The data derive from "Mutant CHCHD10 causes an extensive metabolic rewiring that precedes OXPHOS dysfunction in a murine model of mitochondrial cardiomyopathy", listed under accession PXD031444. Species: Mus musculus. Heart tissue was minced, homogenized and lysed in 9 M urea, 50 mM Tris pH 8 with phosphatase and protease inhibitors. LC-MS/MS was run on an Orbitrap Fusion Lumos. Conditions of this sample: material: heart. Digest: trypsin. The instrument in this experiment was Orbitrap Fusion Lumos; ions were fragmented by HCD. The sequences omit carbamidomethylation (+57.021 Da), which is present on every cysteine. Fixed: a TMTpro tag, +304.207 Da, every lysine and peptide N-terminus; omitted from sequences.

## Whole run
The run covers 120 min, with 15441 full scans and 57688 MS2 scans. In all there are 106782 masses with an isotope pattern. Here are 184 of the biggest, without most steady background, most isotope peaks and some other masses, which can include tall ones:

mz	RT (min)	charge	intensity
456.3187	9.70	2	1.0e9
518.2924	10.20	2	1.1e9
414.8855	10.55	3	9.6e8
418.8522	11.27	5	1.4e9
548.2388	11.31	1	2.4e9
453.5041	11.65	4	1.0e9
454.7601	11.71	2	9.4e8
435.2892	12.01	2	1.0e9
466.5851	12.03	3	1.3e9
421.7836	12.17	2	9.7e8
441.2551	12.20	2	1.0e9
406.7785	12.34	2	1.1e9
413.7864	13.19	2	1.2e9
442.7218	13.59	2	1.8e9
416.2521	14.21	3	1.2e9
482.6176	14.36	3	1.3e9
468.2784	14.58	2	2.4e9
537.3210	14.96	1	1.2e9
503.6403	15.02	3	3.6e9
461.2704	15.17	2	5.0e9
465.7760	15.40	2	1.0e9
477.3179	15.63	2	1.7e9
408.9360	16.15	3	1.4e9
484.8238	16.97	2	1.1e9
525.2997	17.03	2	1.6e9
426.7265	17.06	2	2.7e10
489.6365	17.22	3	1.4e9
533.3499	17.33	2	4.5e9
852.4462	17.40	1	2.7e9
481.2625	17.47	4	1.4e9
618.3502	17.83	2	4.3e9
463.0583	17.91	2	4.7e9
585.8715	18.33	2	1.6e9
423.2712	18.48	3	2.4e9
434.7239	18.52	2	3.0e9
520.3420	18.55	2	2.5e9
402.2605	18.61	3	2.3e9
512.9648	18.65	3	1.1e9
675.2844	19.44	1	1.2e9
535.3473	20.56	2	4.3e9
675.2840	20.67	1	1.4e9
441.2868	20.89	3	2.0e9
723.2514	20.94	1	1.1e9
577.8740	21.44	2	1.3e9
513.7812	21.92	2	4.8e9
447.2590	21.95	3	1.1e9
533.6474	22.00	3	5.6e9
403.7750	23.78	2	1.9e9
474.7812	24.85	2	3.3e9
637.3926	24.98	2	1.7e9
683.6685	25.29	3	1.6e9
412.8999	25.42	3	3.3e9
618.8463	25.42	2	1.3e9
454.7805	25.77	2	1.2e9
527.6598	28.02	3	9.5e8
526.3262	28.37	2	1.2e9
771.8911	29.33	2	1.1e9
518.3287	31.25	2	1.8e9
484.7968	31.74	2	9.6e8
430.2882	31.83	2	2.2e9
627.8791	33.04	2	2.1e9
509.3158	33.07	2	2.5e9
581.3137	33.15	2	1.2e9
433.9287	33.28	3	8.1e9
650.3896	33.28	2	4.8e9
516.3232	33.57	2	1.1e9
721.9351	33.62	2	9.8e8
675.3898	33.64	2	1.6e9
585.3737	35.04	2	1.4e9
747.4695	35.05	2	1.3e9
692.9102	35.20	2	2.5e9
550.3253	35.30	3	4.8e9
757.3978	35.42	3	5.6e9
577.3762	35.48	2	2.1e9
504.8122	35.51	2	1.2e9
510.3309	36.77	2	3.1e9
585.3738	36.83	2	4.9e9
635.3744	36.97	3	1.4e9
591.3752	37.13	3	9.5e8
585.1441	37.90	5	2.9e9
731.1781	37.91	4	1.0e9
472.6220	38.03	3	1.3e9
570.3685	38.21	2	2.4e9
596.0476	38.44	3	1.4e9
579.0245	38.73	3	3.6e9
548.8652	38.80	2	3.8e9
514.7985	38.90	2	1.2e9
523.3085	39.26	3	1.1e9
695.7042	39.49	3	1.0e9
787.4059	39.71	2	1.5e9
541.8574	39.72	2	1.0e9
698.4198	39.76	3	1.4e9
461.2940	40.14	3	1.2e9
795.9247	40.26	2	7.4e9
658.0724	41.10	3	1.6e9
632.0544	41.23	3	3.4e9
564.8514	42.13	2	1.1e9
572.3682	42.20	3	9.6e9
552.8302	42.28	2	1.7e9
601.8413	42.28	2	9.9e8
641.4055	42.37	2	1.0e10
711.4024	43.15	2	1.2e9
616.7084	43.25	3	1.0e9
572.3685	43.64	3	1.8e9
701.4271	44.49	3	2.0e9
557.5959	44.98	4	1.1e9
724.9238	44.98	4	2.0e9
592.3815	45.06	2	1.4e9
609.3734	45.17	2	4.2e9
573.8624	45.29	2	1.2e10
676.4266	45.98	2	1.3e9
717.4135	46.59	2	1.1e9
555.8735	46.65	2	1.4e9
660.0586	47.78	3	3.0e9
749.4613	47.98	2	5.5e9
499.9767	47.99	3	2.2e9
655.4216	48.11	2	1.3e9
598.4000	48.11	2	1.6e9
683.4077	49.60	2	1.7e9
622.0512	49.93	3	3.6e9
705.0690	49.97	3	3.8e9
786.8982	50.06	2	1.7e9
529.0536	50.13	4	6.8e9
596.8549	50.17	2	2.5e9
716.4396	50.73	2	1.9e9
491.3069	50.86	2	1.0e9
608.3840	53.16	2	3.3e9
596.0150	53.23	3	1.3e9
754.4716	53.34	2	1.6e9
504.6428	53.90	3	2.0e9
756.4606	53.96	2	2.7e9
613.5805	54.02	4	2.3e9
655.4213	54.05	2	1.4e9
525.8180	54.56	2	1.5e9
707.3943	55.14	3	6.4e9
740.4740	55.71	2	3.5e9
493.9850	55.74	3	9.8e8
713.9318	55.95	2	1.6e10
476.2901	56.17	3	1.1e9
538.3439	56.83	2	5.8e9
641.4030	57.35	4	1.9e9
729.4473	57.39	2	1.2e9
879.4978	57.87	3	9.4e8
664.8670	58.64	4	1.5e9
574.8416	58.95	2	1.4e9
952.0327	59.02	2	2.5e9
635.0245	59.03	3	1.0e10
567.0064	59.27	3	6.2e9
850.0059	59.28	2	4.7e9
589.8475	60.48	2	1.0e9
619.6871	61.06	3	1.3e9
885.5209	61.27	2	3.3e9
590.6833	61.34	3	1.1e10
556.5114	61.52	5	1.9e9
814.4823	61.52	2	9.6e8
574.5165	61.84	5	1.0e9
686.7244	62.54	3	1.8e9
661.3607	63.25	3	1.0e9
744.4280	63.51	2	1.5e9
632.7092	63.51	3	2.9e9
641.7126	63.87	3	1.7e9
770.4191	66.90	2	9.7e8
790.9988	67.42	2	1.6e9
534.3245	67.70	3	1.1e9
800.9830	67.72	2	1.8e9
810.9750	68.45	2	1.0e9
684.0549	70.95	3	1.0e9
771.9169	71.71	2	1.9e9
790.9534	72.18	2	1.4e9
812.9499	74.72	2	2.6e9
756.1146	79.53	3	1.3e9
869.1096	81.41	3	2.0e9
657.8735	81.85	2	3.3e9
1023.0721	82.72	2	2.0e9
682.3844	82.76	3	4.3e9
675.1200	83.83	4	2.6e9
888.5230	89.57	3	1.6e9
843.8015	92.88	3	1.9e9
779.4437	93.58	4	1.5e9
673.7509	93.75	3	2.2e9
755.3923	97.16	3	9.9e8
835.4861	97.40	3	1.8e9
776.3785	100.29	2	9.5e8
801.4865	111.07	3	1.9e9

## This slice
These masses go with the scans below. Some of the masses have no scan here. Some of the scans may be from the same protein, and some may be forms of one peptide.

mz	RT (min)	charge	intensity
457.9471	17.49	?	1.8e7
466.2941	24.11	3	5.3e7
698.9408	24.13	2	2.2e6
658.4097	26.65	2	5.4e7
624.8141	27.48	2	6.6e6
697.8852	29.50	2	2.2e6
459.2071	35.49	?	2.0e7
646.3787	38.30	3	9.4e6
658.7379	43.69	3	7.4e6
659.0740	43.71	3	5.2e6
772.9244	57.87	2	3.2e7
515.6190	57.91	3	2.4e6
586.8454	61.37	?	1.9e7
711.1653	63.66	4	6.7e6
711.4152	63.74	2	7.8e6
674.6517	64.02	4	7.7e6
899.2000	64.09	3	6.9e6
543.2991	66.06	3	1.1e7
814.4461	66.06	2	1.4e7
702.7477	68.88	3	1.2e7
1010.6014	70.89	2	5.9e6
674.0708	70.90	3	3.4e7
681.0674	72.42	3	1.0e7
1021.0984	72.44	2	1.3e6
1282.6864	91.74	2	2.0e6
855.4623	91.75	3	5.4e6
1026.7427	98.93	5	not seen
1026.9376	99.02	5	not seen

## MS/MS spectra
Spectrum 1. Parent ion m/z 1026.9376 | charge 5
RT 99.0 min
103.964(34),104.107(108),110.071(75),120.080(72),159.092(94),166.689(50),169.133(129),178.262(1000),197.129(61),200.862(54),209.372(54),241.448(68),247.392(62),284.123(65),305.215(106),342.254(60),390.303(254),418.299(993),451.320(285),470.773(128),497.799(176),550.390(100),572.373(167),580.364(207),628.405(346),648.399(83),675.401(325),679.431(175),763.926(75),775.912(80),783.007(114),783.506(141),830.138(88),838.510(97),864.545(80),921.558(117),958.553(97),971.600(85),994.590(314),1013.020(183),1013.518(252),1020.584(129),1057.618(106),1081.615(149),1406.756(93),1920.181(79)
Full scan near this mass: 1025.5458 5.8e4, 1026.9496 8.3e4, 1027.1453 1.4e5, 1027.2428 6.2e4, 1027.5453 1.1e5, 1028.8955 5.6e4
Sequences that fit: {"IPGPPGKPVIYNVTSDGMSLTWDAPVYDGGSEVTGFHVEK at M+1": "50%", "IPGPPGKPVIYN[Deamidated]VTSDGMSLTWDAPVYDGGSEVTGFHVEK": "40%"}
Deamidation and a 13C precursor both add about 1 Da.
Peak identities, assuming the first:
- imm. H, 110.071
- imm. F, 120.080
- imm. W, 159.092
- internal PV-CO, 169.133
- internal PV, 197.129
- internal DAP, 284.123
- cleaved tag, 305.215
- a1, 390.303
- b1, 418.299
- y1, 451.320
- b3, 572.373
- y2, 580.364
- b7(2+), 628.405
- y3, 679.431
- y12(2+), 775.912
- b10(2+), 783.007
- internal PGKPV, 783.506
- internal PGPPGK, 838.510
- b11(2+), 864.545
- b12(2+), 921.558
- y16(2+), 1013.020
- y16(2+) isotope, 1013.518
- y6, 1020.584

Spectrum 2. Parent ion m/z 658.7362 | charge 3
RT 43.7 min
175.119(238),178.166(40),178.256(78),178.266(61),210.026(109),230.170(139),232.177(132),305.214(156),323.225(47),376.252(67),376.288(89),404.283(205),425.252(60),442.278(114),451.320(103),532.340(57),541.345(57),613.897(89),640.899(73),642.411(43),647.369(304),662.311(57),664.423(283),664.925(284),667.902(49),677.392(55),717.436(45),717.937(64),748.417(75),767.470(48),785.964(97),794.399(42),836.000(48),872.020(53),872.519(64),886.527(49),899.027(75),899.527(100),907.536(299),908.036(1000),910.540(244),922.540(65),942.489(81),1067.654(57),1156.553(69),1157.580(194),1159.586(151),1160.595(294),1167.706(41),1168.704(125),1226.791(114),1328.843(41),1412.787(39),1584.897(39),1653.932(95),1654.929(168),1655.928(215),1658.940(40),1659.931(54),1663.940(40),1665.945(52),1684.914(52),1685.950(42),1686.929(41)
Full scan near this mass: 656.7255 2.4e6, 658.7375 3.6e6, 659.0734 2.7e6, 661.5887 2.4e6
Sequences that fit: {"VQDTPGKVVGPIR": "99%"}
Peak identities:
- y1, 175.119
- cleaved tag, 305.214
- a1, 376.288
- b1, 404.283
- y4-NH3, 425.252
- y4, 442.278
- b2, 532.340
- y5, 541.345
- y9(2+), 613.897
- b3, 647.369
- y10(2+), 664.423
- y10(2+) isotope, 664.925
- b7(2+), 667.902
- b8(2+), 717.436
- b8(2+) isotope, 717.937
- b4, 748.417
- y12(2+), 785.964
- y9, 1226.791

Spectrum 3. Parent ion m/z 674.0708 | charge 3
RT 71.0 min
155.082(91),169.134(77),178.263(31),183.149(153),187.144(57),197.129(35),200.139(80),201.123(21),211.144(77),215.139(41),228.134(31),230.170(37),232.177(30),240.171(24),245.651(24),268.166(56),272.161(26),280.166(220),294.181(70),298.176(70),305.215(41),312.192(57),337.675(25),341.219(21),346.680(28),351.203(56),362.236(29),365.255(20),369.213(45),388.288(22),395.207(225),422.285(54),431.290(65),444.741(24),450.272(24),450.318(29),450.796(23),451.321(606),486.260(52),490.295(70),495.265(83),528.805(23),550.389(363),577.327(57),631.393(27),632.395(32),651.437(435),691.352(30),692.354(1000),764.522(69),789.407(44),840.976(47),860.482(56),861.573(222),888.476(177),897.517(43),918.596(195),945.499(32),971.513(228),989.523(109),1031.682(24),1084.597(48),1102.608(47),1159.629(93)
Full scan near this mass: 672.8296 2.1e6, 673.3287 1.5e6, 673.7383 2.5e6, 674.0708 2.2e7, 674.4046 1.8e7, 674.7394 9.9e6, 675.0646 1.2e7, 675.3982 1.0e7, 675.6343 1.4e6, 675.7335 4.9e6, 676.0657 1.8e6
Sequences that fit: {"GQSDPVTIGPLTVK": "99%"}
Peak identities:
- internal GP, 155.082
- internal PV-CO, 169.134
- internal PL-CO, 183.149
- internal TI-CO, 187.144
- internal PV, 197.129
- internal VT, 201.123
- internal PL, 211.144
- internal TI, 215.139
- internal IGP, 268.166
- internal TIG, 272.161
- internal PVT-H2O, 280.166
- internal PLT-H2O, 294.181
- internal PVT, 298.176
- cleaved tag, 305.215
- internal PLT, 312.192
- b1, 362.236
- internal TIGP, 369.213
- y5-H2O(2+), 422.285
- y5(2+), 431.290
- y6-H2O(2+), 450.796
- y1, 451.321
- b2, 490.295
- y2, 550.389
- b3, 577.327
- y3, 651.437
- b4, 692.354
- y4, 764.522
- b5, 789.407
- a6, 860.482
- y5, 861.573
- b6, 888.476
- y6, 918.596
- b7-H2O, 971.513
- b7, 989.523
- y7, 1031.682
- b8-H2O, 1084.597
- b8, 1102.608
- b9, 1159.629

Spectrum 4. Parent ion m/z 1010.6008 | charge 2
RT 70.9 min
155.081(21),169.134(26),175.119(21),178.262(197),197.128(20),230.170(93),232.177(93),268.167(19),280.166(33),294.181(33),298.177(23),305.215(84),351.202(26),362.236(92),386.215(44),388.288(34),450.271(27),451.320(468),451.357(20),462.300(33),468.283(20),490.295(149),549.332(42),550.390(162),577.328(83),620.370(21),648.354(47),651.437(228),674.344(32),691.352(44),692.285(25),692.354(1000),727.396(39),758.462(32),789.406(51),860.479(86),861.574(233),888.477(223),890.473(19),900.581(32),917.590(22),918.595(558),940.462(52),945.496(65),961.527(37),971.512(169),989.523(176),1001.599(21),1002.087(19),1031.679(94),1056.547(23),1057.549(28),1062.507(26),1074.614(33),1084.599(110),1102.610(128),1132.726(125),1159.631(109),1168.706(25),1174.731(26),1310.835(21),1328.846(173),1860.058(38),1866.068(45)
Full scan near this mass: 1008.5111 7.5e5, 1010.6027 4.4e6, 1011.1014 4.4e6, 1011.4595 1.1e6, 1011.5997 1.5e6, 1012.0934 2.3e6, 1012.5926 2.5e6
The same neutral mass as scan 3, in a different charge state and at about the same time. The peaks in common include scan 3's b8, b9, y1, y2, y3, y5, y6 and y7.
Sequences that fit: {"GQSDPVTIGPLTVK": "99%"}
Peak identities:
- internal GP, 155.081
- internal PV-CO, 169.134
- internal PV, 197.128
- internal IGP, 268.167
- internal PVT-H2O, 280.166
- internal PVT, 298.177
- cleaved tag, 305.215
- b1, 362.236
- y1, 451.320
- a2, 462.300
- internal PVTIG, 468.283
- b2, 490.295
- a3, 549.332
- y2, 550.390
- b3, 577.328
- y3, 651.437
- b4-H2O, 674.344
- b4, 692.354
- b5, 789.406
- a6, 860.479
- y5, 861.574
- b6, 888.477
- y6-H2O, 900.581
- y6, 918.595
- a7, 961.527
- b7-H2O, 971.512
- b7, 989.523
- precursor-H2O(2+), 1001.599
- precursor-NH3(2+), 1002.087
- y7, 1031.679
- a8, 1074.614
- b8-H2O, 1084.599
- b8, 1102.610
- y8, 1132.726
- b9, 1159.631
- y10-H2O, 1310.835
- y10, 1328.846

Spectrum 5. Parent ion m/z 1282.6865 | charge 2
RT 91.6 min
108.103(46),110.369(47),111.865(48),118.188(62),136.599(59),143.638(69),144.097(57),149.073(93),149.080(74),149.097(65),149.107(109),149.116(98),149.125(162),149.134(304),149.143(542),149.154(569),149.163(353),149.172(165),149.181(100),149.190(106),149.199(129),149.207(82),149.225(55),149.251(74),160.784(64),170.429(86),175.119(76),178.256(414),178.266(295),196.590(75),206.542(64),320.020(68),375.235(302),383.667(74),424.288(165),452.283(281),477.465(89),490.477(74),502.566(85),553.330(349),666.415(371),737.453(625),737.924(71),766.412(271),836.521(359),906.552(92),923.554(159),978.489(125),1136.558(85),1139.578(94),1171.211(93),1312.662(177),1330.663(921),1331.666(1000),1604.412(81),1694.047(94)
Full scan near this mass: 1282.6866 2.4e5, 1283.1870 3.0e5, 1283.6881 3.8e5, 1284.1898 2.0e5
Sequences that fit: {"FTLAVSPVDPPGTPDYIDVTR": "99%"}
Peak identities:
- y1, 175.119
- y3, 375.235
- a1, 424.288
- b1, 452.283
- b2, 553.330
- b3, 666.415
- b4, 737.453
- y6, 766.412
- b5, 836.521
- b6, 923.554
- y8, 978.489
- y10, 1136.558
- y12-H2O, 1312.662
- y12, 1330.663
- y12 isotope, 1331.666

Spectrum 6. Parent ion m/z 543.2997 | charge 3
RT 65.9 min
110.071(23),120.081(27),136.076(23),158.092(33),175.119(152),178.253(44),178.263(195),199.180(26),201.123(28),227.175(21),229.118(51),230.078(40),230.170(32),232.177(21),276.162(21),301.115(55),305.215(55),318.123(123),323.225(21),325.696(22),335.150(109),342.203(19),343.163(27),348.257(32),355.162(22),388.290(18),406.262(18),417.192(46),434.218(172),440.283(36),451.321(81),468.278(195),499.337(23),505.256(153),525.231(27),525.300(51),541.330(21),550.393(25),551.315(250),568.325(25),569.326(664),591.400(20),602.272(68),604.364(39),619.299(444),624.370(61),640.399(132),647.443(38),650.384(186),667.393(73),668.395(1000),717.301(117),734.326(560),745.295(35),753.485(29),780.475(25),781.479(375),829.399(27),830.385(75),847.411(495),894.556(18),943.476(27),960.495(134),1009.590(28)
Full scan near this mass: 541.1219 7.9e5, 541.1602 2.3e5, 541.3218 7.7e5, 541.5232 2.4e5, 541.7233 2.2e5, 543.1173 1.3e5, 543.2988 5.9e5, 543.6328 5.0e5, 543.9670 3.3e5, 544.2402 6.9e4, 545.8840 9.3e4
Sequences that fit: {"YTVILDNAVCR": "99%"}
Peak identities:
- imm. Y, 136.076
- y1-NH3, 158.092
- y1, 175.119
- internal IL-CO, 199.180
- internal TV, 201.123
- internal IL, 227.175
- internal LD, 229.118
- internal DN, 230.078
- internal DNA, 301.115
- cleaved tag, 305.215
- y2-NH3, 318.123
- y2, 335.150
- internal ILD, 342.203
- internal LDN, 343.163
- y3-NH3, 417.192
- y3, 434.218
- a1, 440.283
- b1, 468.278
- y4, 505.256
- a2, 541.330
- b2-H2O, 551.315
- b2, 569.326
- y5-NH3, 602.272
- y5, 619.299
- a3, 640.399
- b3-H2O, 650.384
- b3, 668.395
- y6-NH3, 717.301
- y6, 734.326
- a4, 753.485
- b4, 781.479
- y7-H2O, 829.399
- y7-NH3, 830.385
- y7, 847.411
- b5, 894.556
- y8-NH3, 943.476
- y8, 960.495
- b6, 1009.590

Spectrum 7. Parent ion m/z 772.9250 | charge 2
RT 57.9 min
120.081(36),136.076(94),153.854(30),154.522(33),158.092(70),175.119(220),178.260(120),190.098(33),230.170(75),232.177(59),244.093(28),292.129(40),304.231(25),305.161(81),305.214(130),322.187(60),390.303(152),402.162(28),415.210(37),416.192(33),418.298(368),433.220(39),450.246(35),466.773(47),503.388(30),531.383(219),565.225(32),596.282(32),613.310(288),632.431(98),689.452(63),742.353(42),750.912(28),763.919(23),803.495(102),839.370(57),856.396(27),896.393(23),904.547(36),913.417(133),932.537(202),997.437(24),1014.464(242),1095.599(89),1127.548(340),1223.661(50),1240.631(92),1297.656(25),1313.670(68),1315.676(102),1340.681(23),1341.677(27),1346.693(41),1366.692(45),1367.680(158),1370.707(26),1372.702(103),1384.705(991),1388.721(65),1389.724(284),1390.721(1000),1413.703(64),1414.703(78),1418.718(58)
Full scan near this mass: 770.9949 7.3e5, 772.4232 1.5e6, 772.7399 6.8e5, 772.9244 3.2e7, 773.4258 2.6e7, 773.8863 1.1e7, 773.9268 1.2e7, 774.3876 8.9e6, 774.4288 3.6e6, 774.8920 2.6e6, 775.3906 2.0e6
Sequences that fit: {"LITGNEYQFR": "99%"}
Peak identities:
- imm. F, 120.081
- imm. Y, 136.076
- y1-NH3, 158.092
- y1, 175.119
- internal NE, 244.093
- internal YQ, 292.129
- y2-NH3, 305.161
- cleaved tag, 305.214
- y2, 322.187
- a1, 390.303
- internal TGNE, 402.162
- b1, 418.298
- y3-NH3, 433.220
- y3, 450.246
- a2, 503.388
- b2, 531.383
- y4-NH3, 596.282
- y4, 613.310
- b3, 632.431
- b4, 689.452
- y5, 742.353
- precursor-H2O(2+), 763.919
- b5, 803.495
- y6-NH3, 839.370
- y6, 856.396
- y7-NH3, 896.393
- a6, 904.547
- y7, 913.417
- b6, 932.537
- y8-NH3, 997.437
- y8, 1014.464
- b7, 1095.599
- y9, 1127.548
- b8, 1223.661

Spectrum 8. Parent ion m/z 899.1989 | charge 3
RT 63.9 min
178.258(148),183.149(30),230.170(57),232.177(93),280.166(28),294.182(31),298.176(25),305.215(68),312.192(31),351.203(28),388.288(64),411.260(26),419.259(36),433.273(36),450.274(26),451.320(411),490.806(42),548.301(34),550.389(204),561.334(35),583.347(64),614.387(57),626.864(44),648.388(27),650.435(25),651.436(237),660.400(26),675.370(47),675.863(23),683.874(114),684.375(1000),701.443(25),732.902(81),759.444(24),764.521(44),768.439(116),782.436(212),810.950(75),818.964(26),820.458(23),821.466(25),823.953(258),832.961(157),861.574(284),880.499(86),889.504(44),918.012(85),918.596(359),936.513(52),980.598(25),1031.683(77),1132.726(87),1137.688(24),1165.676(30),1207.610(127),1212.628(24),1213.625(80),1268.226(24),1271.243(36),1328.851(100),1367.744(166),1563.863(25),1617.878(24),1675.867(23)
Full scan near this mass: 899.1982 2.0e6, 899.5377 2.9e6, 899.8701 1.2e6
Relative to scan 3, this peptide measures about 675.38 Da heavier. Recurring here: scan 3's y1, y2, y3, y4, y5, y6 and y7. Shifted by that mass: scan 3's b2 to 1165.676 (b5 here), b4 to 1367.744 (b7 here), b6 to 1563.863 (b9 here).
Sequences that fit: {"NEKGQSDPVTIGPLTVK": "99%"}
Peak identities:
- internal PVT-H2O, 280.166
- internal PLT-H2O, 294.182
- internal PVT, 298.176
- cleaved tag, 305.215
- internal PLT, 312.192
- internal PVTI, 411.260
- b1, 419.259
- y1, 451.320
- b3(2+), 490.806
- b2, 548.301
- y2, 550.389
- b5(2+), 583.347
- b6(2+), 626.864
- y3, 651.436
- b7-H2O(2+), 675.370
- b7-NH3(2+), 675.863
- b7(2+), 684.375
- b8(2+), 732.902
- y4, 764.521
- b9(2+), 782.436
- y13-NH3(2+), 821.466
- b10-H2O(2+), 823.953
- b10(2+), 832.961
- y5, 861.574
- b11-H2O(2+), 880.499
- b11(2+), 889.504
- b12(2+), 918.012
- y6, 918.596
- b3, 980.598
- y7, 1031.683
- y8, 1132.726
- a5, 1137.688
- b5, 1165.676
- y10, 1328.851
- b7, 1367.744
- b9, 1563.863

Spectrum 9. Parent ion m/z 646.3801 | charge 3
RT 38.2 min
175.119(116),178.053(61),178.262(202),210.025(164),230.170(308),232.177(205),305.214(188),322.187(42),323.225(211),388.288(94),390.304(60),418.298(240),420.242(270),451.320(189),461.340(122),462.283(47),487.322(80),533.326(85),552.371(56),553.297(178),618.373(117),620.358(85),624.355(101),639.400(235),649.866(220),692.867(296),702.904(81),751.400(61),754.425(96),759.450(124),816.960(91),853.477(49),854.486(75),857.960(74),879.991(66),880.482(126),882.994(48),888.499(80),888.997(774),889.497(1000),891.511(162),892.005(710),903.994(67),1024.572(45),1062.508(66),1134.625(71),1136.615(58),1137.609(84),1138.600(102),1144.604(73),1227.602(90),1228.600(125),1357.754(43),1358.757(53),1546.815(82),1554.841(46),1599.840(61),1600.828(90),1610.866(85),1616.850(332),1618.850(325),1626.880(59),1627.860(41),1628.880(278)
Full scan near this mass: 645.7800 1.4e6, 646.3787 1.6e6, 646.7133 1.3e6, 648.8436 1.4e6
Sequences that fit: {"DLSMKDSTK": "99%"}
Peak identities:
- cleaved tag, 305.214
- b1, 420.242
- y1, 451.320
- b2, 533.326
- y2, 552.371
- b3, 620.358
- y3, 639.400
- b6(2+), 649.866
- y7(2+), 702.904
- b4, 751.400
- y4, 754.425
- y8(2+), 759.450

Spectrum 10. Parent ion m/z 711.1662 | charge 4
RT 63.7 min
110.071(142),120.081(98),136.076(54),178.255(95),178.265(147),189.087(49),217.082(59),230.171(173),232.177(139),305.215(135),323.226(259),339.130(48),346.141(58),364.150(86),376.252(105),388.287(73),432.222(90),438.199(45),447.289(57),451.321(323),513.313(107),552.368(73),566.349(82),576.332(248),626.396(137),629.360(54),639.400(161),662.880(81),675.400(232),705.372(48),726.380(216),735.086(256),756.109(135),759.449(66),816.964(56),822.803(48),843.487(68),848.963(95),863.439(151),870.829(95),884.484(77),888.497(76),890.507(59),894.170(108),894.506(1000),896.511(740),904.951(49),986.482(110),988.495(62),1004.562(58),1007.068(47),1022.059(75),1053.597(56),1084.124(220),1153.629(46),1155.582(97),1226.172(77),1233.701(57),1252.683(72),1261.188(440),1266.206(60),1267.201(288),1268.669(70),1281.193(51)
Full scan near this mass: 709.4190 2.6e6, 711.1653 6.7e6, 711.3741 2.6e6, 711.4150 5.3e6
Compared with scan 9, the neutral mass is about 904.52 Da heavier. Shared peaks include scan 9's y1, y2, y3 and y8(2+).
Sequences that fit: {"AAEVPAPIRDLSMKDSTK": "99%"}
Peak identities:
- cleaved tag, 305.215
- b1, 376.252
- b2, 447.289
- y1, 451.321
- y2, 552.368
- b3, 576.332
- y3, 639.400
- b10(2+), 662.880
- b4, 675.400
- b15(3+), 735.086
- y15(3+), 756.109
- y8(2+), 759.449
- y9(2+), 816.964
- y17(3+), 822.803
- b6, 843.487
- y14(2+), 1084.124
- y17(2+), 1233.701

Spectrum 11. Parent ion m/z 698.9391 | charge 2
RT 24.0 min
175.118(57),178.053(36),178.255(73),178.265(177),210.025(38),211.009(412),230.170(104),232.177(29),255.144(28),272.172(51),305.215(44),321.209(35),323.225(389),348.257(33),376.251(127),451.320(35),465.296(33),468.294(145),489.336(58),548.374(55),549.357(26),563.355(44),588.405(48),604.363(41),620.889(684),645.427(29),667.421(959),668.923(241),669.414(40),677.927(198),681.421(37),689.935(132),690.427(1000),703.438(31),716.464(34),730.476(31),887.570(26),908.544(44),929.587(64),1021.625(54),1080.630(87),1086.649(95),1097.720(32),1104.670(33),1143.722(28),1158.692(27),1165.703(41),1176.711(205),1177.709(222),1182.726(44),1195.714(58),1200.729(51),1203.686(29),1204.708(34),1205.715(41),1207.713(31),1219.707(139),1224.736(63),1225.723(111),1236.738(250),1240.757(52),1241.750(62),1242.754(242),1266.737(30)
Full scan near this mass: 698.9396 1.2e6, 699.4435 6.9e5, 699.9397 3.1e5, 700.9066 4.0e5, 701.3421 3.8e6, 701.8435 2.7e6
Sequences that fit: {"ALVQGRPVPR": "99%"}
Peak identities:
- y1, 175.118
- y2-NH3, 255.144
- y2, 272.172
- cleaved tag, 305.215
- a1, 348.257
- b1, 376.251
- b6(2+), 465.296
- y4, 468.294
- b2, 489.336
- b8(2+), 563.355
- b3, 588.405
- y6, 681.421
- precursor-H2O(2+), 689.935
- precursor-NH3(2+), 690.427
- b4, 716.464
- y8, 908.544
- b6, 929.587
- y9, 1021.625

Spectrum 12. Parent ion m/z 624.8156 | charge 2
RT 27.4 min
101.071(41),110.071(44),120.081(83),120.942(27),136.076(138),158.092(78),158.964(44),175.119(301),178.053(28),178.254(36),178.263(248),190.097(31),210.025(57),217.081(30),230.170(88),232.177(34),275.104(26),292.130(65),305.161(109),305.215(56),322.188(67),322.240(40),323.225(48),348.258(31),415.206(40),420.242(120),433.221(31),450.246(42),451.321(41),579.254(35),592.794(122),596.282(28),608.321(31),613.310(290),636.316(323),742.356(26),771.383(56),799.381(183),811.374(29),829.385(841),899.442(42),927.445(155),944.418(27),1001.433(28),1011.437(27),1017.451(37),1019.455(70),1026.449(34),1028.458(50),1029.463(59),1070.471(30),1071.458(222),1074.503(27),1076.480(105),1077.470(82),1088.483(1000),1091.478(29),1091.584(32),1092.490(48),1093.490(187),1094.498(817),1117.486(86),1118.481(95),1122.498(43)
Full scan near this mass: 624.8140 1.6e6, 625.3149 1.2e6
Sequences that fit: {"DSEYQFR": "99%"}
Peak identities:
- imm. Q, 101.071
- imm. F, 120.081
- imm. Y, 136.076
- y1-NH3, 158.092
- y1, 175.119
- y2-NH3, 305.161
- cleaved tag, 305.215
- y2, 322.188
- b1, 420.242
- y3-NH3, 433.221
- y3, 450.246
- y4-NH3, 596.282
- a3, 608.321
- y4, 613.310
- b3, 636.316
- y5, 742.356
- a4, 771.383
- b4, 799.381
- y6-H2O, 811.374
- y6, 829.385
- a5, 899.442
- b5, 927.445
- b6, 1074.503

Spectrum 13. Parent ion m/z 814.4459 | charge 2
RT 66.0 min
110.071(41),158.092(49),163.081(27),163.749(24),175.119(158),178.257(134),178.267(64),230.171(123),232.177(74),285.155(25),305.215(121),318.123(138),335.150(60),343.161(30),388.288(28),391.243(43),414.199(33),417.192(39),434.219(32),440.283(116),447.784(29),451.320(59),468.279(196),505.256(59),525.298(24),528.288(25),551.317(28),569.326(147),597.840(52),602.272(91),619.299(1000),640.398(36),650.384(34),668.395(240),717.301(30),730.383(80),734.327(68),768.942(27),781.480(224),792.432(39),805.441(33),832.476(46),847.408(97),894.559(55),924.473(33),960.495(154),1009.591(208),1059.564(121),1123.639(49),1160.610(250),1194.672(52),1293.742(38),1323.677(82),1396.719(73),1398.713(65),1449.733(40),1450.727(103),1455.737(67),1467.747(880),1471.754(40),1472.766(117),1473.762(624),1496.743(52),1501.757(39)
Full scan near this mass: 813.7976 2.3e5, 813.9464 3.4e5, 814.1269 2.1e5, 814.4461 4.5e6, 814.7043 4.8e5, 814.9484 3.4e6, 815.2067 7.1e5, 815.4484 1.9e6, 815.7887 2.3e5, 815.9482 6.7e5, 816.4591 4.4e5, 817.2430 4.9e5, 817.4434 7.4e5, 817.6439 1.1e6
The same neutral mass as scan 6, in a different charge state and at about the same time. Recurring here: scan 6's y1, y2, y3, y4, y5, y6, y7 and y8.
Sequences that fit: {"YTVILDNAVCR": "99%"}
Peak identities:
- y1-NH3, 158.092
- y1, 175.119
- internal NAV, 285.155
- cleaved tag, 305.215
- y2-NH3, 318.123
- y2, 335.150
- internal LDN, 343.161
- internal LDNA, 414.199
- y3-NH3, 417.192
- y3, 434.219
- a1, 440.283
- b1, 468.279
- y4, 505.256
- b2-H2O, 551.317
- b2, 569.326
- y5-NH3, 602.272
- y5, 619.299
- a3, 640.398
- b3-H2O, 650.384
- b3, 668.395
- y6-NH3, 717.301
- y6, 734.327
- b4, 781.480
- precursor-H2O(2+), 805.441
- y7, 847.408
- b5, 894.559
- y8, 960.495
- b6, 1009.591
- y9, 1059.564
- b7, 1123.639
- y10, 1160.610
- b8, 1194.672
- b9, 1293.742

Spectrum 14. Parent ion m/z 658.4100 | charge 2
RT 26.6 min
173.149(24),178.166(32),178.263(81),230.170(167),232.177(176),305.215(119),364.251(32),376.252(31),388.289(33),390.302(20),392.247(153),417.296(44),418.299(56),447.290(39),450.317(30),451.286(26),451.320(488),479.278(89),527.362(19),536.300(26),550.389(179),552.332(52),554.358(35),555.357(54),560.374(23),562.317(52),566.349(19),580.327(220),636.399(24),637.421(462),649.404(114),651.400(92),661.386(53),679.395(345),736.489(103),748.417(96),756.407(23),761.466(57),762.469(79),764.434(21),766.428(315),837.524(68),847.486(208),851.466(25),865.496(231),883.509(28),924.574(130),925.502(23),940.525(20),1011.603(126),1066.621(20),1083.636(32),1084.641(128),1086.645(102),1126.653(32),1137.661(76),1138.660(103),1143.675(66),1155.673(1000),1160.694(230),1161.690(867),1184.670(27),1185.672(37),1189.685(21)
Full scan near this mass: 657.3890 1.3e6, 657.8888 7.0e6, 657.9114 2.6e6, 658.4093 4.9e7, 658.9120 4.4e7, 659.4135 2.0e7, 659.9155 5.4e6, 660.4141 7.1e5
Sequences that fit: {"SSTVSVK": "99%"}
Peak identities:
- cleaved tag, 305.215
- a1, 364.251
- b1, 392.247
- a2, 451.286
- y1, 451.320
- b2, 479.278
- y2, 550.389
- a3, 552.332
- b3-H2O, 562.317
- b3, 580.327
- y3, 637.421
- precursor-H2O(2+), 649.404
- a4, 651.400
- b4-H2O, 661.386
- b4, 679.395
- y4, 736.489
- b5-H2O, 748.417
- b5, 766.428
- b6-H2O, 847.486
- b6, 865.496
- y6, 924.574

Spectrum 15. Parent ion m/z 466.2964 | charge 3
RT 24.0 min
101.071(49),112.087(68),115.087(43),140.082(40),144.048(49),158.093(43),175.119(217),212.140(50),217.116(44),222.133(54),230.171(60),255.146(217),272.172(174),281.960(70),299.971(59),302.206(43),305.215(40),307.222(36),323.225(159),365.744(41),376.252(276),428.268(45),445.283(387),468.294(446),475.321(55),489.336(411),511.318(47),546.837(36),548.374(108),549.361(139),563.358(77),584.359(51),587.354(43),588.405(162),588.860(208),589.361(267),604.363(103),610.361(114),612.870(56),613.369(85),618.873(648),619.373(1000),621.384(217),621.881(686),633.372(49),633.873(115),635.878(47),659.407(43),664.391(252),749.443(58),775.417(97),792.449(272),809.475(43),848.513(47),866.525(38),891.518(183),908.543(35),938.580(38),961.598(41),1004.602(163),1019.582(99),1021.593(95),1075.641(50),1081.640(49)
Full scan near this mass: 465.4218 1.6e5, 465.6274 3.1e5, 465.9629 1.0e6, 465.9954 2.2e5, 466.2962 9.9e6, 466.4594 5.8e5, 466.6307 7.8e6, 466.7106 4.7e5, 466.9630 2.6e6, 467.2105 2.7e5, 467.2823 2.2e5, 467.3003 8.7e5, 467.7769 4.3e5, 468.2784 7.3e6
The same neutral mass as scan 11, at another charge and at about the same time. Shared peaks include scan 11's b1, b2, b3, b8(2+), y1, y2, y4 and y8.
Sequences that fit: {"ALVQGRPVPR": "99%"}
Peak identities:
- imm. Q, 101.071
- imm. R-NH3, 112.087
- y1-NH3, 158.093
- y1, 175.119
- y2-NH3, 255.146
- y2, 272.172
- cleaved tag, 305.215
- b1, 376.252
- y4, 468.294
- b2, 489.336
- y9(2+), 511.318
- b8(2+), 563.358
- b3, 588.405
- y6-NH3, 664.391
- y7-NH3, 792.449
- y7, 809.475
- y8-NH3, 891.518
- y8, 908.543
- y9-NH3, 1004.602

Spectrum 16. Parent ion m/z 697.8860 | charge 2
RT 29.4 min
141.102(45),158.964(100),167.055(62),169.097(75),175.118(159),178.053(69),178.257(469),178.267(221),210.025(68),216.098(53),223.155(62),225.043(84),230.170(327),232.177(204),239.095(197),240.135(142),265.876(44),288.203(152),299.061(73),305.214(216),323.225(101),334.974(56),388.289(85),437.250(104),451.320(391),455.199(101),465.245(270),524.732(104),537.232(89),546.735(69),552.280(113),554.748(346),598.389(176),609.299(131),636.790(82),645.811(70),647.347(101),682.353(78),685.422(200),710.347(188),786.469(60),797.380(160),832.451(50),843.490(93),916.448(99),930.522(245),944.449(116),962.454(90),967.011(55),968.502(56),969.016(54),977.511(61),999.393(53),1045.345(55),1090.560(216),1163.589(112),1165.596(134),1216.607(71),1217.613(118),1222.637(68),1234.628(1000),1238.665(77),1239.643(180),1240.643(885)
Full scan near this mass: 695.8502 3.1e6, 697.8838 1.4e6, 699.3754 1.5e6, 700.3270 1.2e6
Sequences that fit: {"CSGTSFK": "99%"}
Peak identities:
- cleaved tag, 305.214
- a1, 437.250
- y1, 451.320
- b1, 465.245
- b2, 552.280
- y2, 598.389
- b3, 609.299
- a4, 682.353
- y3, 685.422
- b4, 710.347
- y4, 786.469
- b5, 797.380
- y5, 843.490
- a6, 916.448
- y6, 930.522
- b6, 944.449

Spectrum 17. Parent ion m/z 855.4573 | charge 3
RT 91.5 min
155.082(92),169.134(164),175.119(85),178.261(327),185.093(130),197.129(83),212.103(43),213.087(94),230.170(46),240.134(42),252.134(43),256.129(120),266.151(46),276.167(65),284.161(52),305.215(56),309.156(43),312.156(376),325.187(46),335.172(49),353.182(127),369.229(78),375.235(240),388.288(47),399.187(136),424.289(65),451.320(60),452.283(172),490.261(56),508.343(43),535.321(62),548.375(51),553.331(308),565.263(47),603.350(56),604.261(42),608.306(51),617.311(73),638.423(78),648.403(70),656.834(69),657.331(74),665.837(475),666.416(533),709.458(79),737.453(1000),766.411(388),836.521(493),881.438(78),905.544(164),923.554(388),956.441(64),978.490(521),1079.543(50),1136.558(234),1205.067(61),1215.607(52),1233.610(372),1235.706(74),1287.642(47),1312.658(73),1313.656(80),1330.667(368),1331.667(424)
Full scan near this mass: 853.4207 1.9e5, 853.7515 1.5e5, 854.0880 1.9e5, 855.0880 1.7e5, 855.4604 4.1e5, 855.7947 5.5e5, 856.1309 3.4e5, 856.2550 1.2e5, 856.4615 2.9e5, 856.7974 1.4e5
The same neutral mass as scan 5, in a different charge state and at about the same time. Shared peaks include that scan's b5, b6, y1, y3, y6, y8, y10 and y12.
Sequences that fit: {"FTLAVSPVDPPGTPDYIDVTR": "99%"}
Peak identities:
- internal PG, 155.082
- internal PV-CO, 169.134
- y1, 175.119
- internal SP, 185.093
- internal PV, 197.129
- internal DP, 213.087
- internal PPG, 252.134
- internal PGT, 256.129
- internal VSP-H2O, 266.151
- y2, 276.167
- internal VSP, 284.161
- cleaved tag, 305.215
- internal PVD, 312.156
- internal PPGT, 353.182
- y3, 375.235
- internal SPVD, 399.187
- a1, 424.289
- b1, 452.283
- y4, 490.261
- b2-H2O, 535.321
- b2, 553.331
- internal PPGTPD, 565.263
- y5, 603.350
- internal PDYID, 604.261
- y11-H2O(2+), 608.306
- y11(2+), 617.311
- a3, 638.423
- b3-H2O, 648.403
- y12-H2O(2+), 656.834
- y12-H2O(2+) isotope, 657.331
- y12(2+), 665.837
- b3, 666.416
- a4, 709.458
- b4, 737.453
- y6, 766.411
- b5, 836.521
- y7, 881.438
- b6-H2O, 905.544
- b6, 923.554
- y8, 978.490
- y9, 1079.543
- y10, 1136.558
- y11-H2O, 1215.607
- y11, 1233.610
- y12-H2O, 1312.658
- y12-H2O isotope, 1313.656
- y12, 1330.667
- y12 isotope, 1331.667

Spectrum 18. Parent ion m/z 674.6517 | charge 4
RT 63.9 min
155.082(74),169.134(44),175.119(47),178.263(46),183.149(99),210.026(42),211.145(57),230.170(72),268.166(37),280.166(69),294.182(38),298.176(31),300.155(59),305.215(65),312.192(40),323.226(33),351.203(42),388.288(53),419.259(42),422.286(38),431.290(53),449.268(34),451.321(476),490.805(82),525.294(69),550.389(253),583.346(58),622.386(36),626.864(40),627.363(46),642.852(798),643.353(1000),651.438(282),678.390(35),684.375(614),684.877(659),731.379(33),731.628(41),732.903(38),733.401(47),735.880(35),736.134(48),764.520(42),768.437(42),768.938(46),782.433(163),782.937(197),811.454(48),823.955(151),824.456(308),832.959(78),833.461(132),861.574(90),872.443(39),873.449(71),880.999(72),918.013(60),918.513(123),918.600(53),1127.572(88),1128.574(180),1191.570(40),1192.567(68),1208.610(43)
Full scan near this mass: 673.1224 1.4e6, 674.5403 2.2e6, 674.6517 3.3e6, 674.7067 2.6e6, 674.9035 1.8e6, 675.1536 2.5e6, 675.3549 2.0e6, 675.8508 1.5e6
The same neutral mass as scan 8, at another charge and at about the same time. The peaks in common include that scan's b10(2+), b12(2+), y1, y2, y3, y4, y5 and y6.
Sequences that fit: {"NEKGQSDPVTIGPLTVK": "99%"}
Peak identities:
- internal IGP, 268.166
- internal PVT-H2O, 280.166
- internal PLT-H2O, 294.182
- internal PVT, 298.176
- cleaved tag, 305.215
- internal PLT, 312.192
- b1, 419.259
- y5-H2O(2+), 422.286
- y5(2+), 431.290
- y1, 451.321
- b3(2+), 490.805
- y2, 550.389
- b5(2+), 583.346
- b6(2+), 626.864
- b6(2+) isotope, 627.363
- y3, 651.438
- b7(2+), 684.375
- b7(2+) isotope, 684.877
- b8(2+), 732.903
- b8(2+) isotope, 733.401
- y4, 764.520
- b9(2+), 782.433
- b9(2+) isotope, 782.937
- b10-H2O(2+), 823.955
- b10(2+), 832.959
- b10(2+) isotope, 833.461
- y5, 861.574
- b12(2+), 918.013
- b12(2+) isotope, 918.513
- y6, 918.600

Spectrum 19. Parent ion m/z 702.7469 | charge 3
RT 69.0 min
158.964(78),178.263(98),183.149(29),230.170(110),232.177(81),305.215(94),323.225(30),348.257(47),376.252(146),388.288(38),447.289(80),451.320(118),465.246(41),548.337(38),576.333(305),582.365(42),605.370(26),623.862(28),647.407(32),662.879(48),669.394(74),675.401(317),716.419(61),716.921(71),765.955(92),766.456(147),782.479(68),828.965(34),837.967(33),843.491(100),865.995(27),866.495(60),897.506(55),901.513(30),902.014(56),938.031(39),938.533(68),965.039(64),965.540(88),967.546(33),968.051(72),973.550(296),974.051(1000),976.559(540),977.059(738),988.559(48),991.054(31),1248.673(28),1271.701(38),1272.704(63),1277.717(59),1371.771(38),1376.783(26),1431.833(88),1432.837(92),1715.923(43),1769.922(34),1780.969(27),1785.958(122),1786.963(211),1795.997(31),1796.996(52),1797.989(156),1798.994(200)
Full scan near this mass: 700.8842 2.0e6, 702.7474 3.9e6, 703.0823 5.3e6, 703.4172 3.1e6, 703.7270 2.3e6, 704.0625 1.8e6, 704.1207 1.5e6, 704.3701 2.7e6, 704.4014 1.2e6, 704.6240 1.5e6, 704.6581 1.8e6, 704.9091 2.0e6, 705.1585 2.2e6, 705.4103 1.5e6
Relative to scan 10, this peptide measures about 735.42 Da lighter. Shared peaks include that scan's b1, b2, b3, b4, b6, b10(2+) and y1. Shifted by that mass, divided by the ion's charge: that scan's y14(2+) to 716.419 (y10(2+) here), y17(2+) to 865.995 (y13(2+) here).
Sequences that fit: {"AAEVPAPIRDLSMK": "99%"}
Peak identities:
- cleaved tag, 305.215
- a1, 348.257
- b1, 376.252
- b2, 447.289
- y1, 451.320
- a3, 548.337
- b3, 576.333
- y2, 582.365
- b9(2+), 605.370
- y8-NH3(2+), 623.862
- a4, 647.407
- b10(2+), 662.879
- y3, 669.394
- b4, 675.401
- y10(2+), 716.419
- y10(2+) isotope, 716.921
- y11(2+), 765.955
- y11(2+) isotope, 766.456
- y4, 782.479
- b6, 843.491
- y13(2+), 865.995
- y5, 897.506
- y10, 1431.833
- y10 isotope, 1432.837

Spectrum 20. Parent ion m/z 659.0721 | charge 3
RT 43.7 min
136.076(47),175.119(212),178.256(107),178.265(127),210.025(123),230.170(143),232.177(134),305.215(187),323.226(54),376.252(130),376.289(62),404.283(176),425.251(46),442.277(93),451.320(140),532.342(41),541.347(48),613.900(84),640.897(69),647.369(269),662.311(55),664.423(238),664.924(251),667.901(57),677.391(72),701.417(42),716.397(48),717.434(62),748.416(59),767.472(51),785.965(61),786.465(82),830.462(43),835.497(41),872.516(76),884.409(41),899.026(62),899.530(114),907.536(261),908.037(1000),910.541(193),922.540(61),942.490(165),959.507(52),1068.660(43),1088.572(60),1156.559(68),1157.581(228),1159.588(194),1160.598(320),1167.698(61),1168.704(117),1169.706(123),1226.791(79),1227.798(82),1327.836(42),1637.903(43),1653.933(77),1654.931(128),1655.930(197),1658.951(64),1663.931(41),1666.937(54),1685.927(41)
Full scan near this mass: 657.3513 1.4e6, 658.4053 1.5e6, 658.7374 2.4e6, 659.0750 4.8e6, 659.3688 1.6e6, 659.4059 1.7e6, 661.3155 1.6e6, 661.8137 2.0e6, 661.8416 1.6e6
Sequences that fit: {"VQDTPGKVVGPIR at M+1": "99%"}
Peak identities:
- y1, 175.119
- cleaved tag, 305.215
- a1, 376.289
- b1, 404.283
- y4-NH3, 425.251
- y4, 442.277
- b2, 532.342
- y5, 541.347
- y9(2+), 613.900
- b3, 647.369
- y10(2+), 664.423
- y10(2+) isotope, 664.924
- b7(2+), 667.901
- b8(2+), 717.434
- b4, 748.416
- y12(2+), 785.965
- y12(2+) isotope, 786.465
- b11-NH3(2+), 835.497
- y9, 1226.791
- y9 isotope, 1227.798
- y10, 1327.836

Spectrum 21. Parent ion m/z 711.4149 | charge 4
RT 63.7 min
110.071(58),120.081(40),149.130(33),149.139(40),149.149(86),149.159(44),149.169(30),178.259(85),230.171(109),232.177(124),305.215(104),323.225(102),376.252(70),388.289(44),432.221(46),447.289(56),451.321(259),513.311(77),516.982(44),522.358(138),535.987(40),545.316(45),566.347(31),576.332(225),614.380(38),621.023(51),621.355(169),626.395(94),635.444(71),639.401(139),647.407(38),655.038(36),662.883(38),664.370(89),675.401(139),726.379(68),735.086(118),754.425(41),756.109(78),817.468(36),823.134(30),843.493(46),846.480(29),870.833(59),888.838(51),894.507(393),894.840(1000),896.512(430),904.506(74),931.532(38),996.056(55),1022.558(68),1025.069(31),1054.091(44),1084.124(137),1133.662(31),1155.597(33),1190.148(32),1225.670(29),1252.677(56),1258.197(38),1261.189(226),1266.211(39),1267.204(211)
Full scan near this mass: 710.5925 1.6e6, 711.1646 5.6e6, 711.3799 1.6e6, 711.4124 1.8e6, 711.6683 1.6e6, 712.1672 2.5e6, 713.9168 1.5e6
Sequences that fit: {"AAEVPAPIRDLSMKDSTK at M+1": "99%"}
Peak identities:
- cleaved tag, 305.215
- b1, 376.252
- b2, 447.289
- y1, 451.321
- b3, 576.332
- y3, 639.401
- a4, 647.407
- b10(2+), 662.883
- b4, 675.401
- b15(3+), 735.086
- y4, 754.425
- y15(3+), 756.109
- b6, 843.493
- y14(2+), 1084.124
- y15(2+), 1133.662

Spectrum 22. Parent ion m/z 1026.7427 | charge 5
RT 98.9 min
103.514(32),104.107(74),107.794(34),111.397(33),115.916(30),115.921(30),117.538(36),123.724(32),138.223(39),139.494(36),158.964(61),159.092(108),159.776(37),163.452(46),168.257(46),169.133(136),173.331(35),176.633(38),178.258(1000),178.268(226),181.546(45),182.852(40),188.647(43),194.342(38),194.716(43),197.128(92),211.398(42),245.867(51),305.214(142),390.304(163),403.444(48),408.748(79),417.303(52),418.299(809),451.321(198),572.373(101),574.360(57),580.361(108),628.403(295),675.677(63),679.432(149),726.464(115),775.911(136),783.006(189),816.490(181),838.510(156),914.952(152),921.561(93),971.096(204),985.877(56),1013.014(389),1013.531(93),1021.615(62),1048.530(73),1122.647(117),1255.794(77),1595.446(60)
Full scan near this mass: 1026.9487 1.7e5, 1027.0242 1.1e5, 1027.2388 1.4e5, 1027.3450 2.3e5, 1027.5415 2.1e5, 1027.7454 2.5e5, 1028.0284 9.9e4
Sequences that fit: {"IPGPPGKPVIYNVTSDGMSLTWDAPVYDGGSEVTGFHVEK": "90%"}
Peak identities:
- imm. W, 159.092
- internal PV-CO, 169.133
- internal PV, 197.128
- cleaved tag, 305.214
- a1, 390.304
- y4(2+), 408.748
- b1, 418.299
- y1, 451.321
- b3, 572.373
- y2, 580.361
- b7(2+), 628.403
- y16(3+), 675.677
- y3, 679.432
- b9(2+), 726.464
- y12(2+), 775.911
- b10(2+), 783.006
- y4, 816.490
- internal PGPPGK, 838.510
- y14(2+), 914.952
- b12(2+), 921.561
- b13(2+), 971.096
- y16(2+), 1013.014
- b14(2+), 1021.615
- y17(2+), 1048.530
- b16(2+), 1122.647
- b7, 1255.794

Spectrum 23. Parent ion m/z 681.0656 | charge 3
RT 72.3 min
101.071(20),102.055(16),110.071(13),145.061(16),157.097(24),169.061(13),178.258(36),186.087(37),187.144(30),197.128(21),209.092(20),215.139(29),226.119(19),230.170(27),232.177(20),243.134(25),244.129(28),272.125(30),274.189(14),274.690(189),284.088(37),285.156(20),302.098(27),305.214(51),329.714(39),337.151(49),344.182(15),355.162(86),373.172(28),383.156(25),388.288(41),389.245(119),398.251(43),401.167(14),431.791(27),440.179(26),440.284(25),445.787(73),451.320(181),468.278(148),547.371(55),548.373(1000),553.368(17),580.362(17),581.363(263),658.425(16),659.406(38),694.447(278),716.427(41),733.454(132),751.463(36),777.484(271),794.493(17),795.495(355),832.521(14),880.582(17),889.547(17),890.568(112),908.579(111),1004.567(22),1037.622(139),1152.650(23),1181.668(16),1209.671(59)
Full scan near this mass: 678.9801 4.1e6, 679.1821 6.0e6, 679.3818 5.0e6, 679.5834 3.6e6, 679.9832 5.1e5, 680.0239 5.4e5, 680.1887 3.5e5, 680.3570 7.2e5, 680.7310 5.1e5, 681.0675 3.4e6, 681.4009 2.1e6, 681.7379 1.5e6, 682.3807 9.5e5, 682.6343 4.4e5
Sequences that fit: {"YILTIEN[Deamidated]GVGQPK": "99%"}
Peak identities:
- imm. Q, 101.071
- imm. E, 102.055
- internal GV, 157.097
- internal GQ, 186.087
- internal LT-CO, 187.144
- internal LT-H2O, 197.128
- internal LT, 215.139
- internal QP, 226.119
- internal IE, 243.134
- internal N[Deamidated]GV, 272.125
- y2(2+), 274.690
- internal EN[Deamidated]G-H2O, 284.088
- internal VGQ, 285.156
- internal EN[Deamidated]G, 302.098
- cleaved tag, 305.214
- internal TIE, 344.182
- internal EN[Deamidated]GV, 401.167
- a1, 440.284
- y1, 451.320
- b1, 468.278
- y2, 548.373
- a2, 553.368
- b2, 581.363
- y3-H2O, 658.425
- y3-NH3, 659.406
- b3, 694.447
- y4-NH3, 716.427
- y4, 733.454
- b4-H2O, 777.484
- b4, 795.495
- y5, 832.521
- a5, 880.582
- y6, 889.547
- b5-H2O, 890.568
- b5, 908.579
- y7, 1004.567
- b6, 1037.622
- b7, 1152.650
- a8, 1181.668
- b8, 1209.671

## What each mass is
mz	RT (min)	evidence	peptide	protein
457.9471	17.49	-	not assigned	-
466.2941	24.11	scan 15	ALVQGRPVPR	Ttn
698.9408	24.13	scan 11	ALVQGRPVPR	Ttn
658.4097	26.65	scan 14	SSTVSVK	Ttn
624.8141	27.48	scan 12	DSEYQFR	Ttn
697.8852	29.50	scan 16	CSGTSFK	Ttn
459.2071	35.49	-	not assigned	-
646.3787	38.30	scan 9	DLSMKDSTK	Ttn
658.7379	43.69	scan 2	VQDTPGKVVGPIR	Ttn
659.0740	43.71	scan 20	VQDTPGKVVGPIR at M+1	Ttn
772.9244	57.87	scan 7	LITGNEYQFR	Ttn
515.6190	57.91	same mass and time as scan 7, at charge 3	LITGNEYQFR	Ttn
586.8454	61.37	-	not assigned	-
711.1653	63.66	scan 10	AAEVPAPIRDLSMKDSTK	Ttn
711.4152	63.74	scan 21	AAEVPAPIRDLSMKDSTK at M+1	Ttn
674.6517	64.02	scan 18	NEKGQSDPVTIGPLTVK	Ttn
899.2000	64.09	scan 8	NEKGQSDPVTIGPLTVK	Ttn
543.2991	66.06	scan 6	YTVILDNAVCR	Ttn
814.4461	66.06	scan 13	YTVILDNAVCR	Ttn
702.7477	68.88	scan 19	AAEVPAPIRDLSMK	Ttn
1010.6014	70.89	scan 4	GQSDPVTIGPLTVK	Ttn
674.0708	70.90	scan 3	GQSDPVTIGPLTVK	Ttn
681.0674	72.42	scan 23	YILTIEN[Deamidated]GVGQPK	Ttn
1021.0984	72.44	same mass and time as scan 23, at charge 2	YILTIEN[Deamidated]GVGQPK	Ttn
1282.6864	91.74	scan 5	FTLAVSPVDPPGTPDYIDVTR	Ttn
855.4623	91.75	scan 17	FTLAVSPVDPPGTPDYIDVTR	Ttn
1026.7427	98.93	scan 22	IPGPPGKPVIYNVTSDGMSLTWDAPVYDGGSEVTGFHVEK	Ttn
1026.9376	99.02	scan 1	IPGPPGKPVIYNVTSDGMSLTWDAPVYDGGSEVTGFHVEK at M+1 (uncertain)	Ttn

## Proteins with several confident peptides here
- Scans 1, 2, 3, 4, 5, 6, 7, 8, 9, 10, 11, 12, 13, 14, 15, 16, 17, 18, 19, 20, 21, 22 and 23: 15 peptides of Titin (Ttn, A2ASS6). These scans cover residues 29131-29150, 29208-29214, 29248-29265, 29328-29344, 29423-29433, 29513-29519, 29545-29584, 29637-29657, 29769-29778, 29837-29849 and 29905-29914 of its 35213 residues.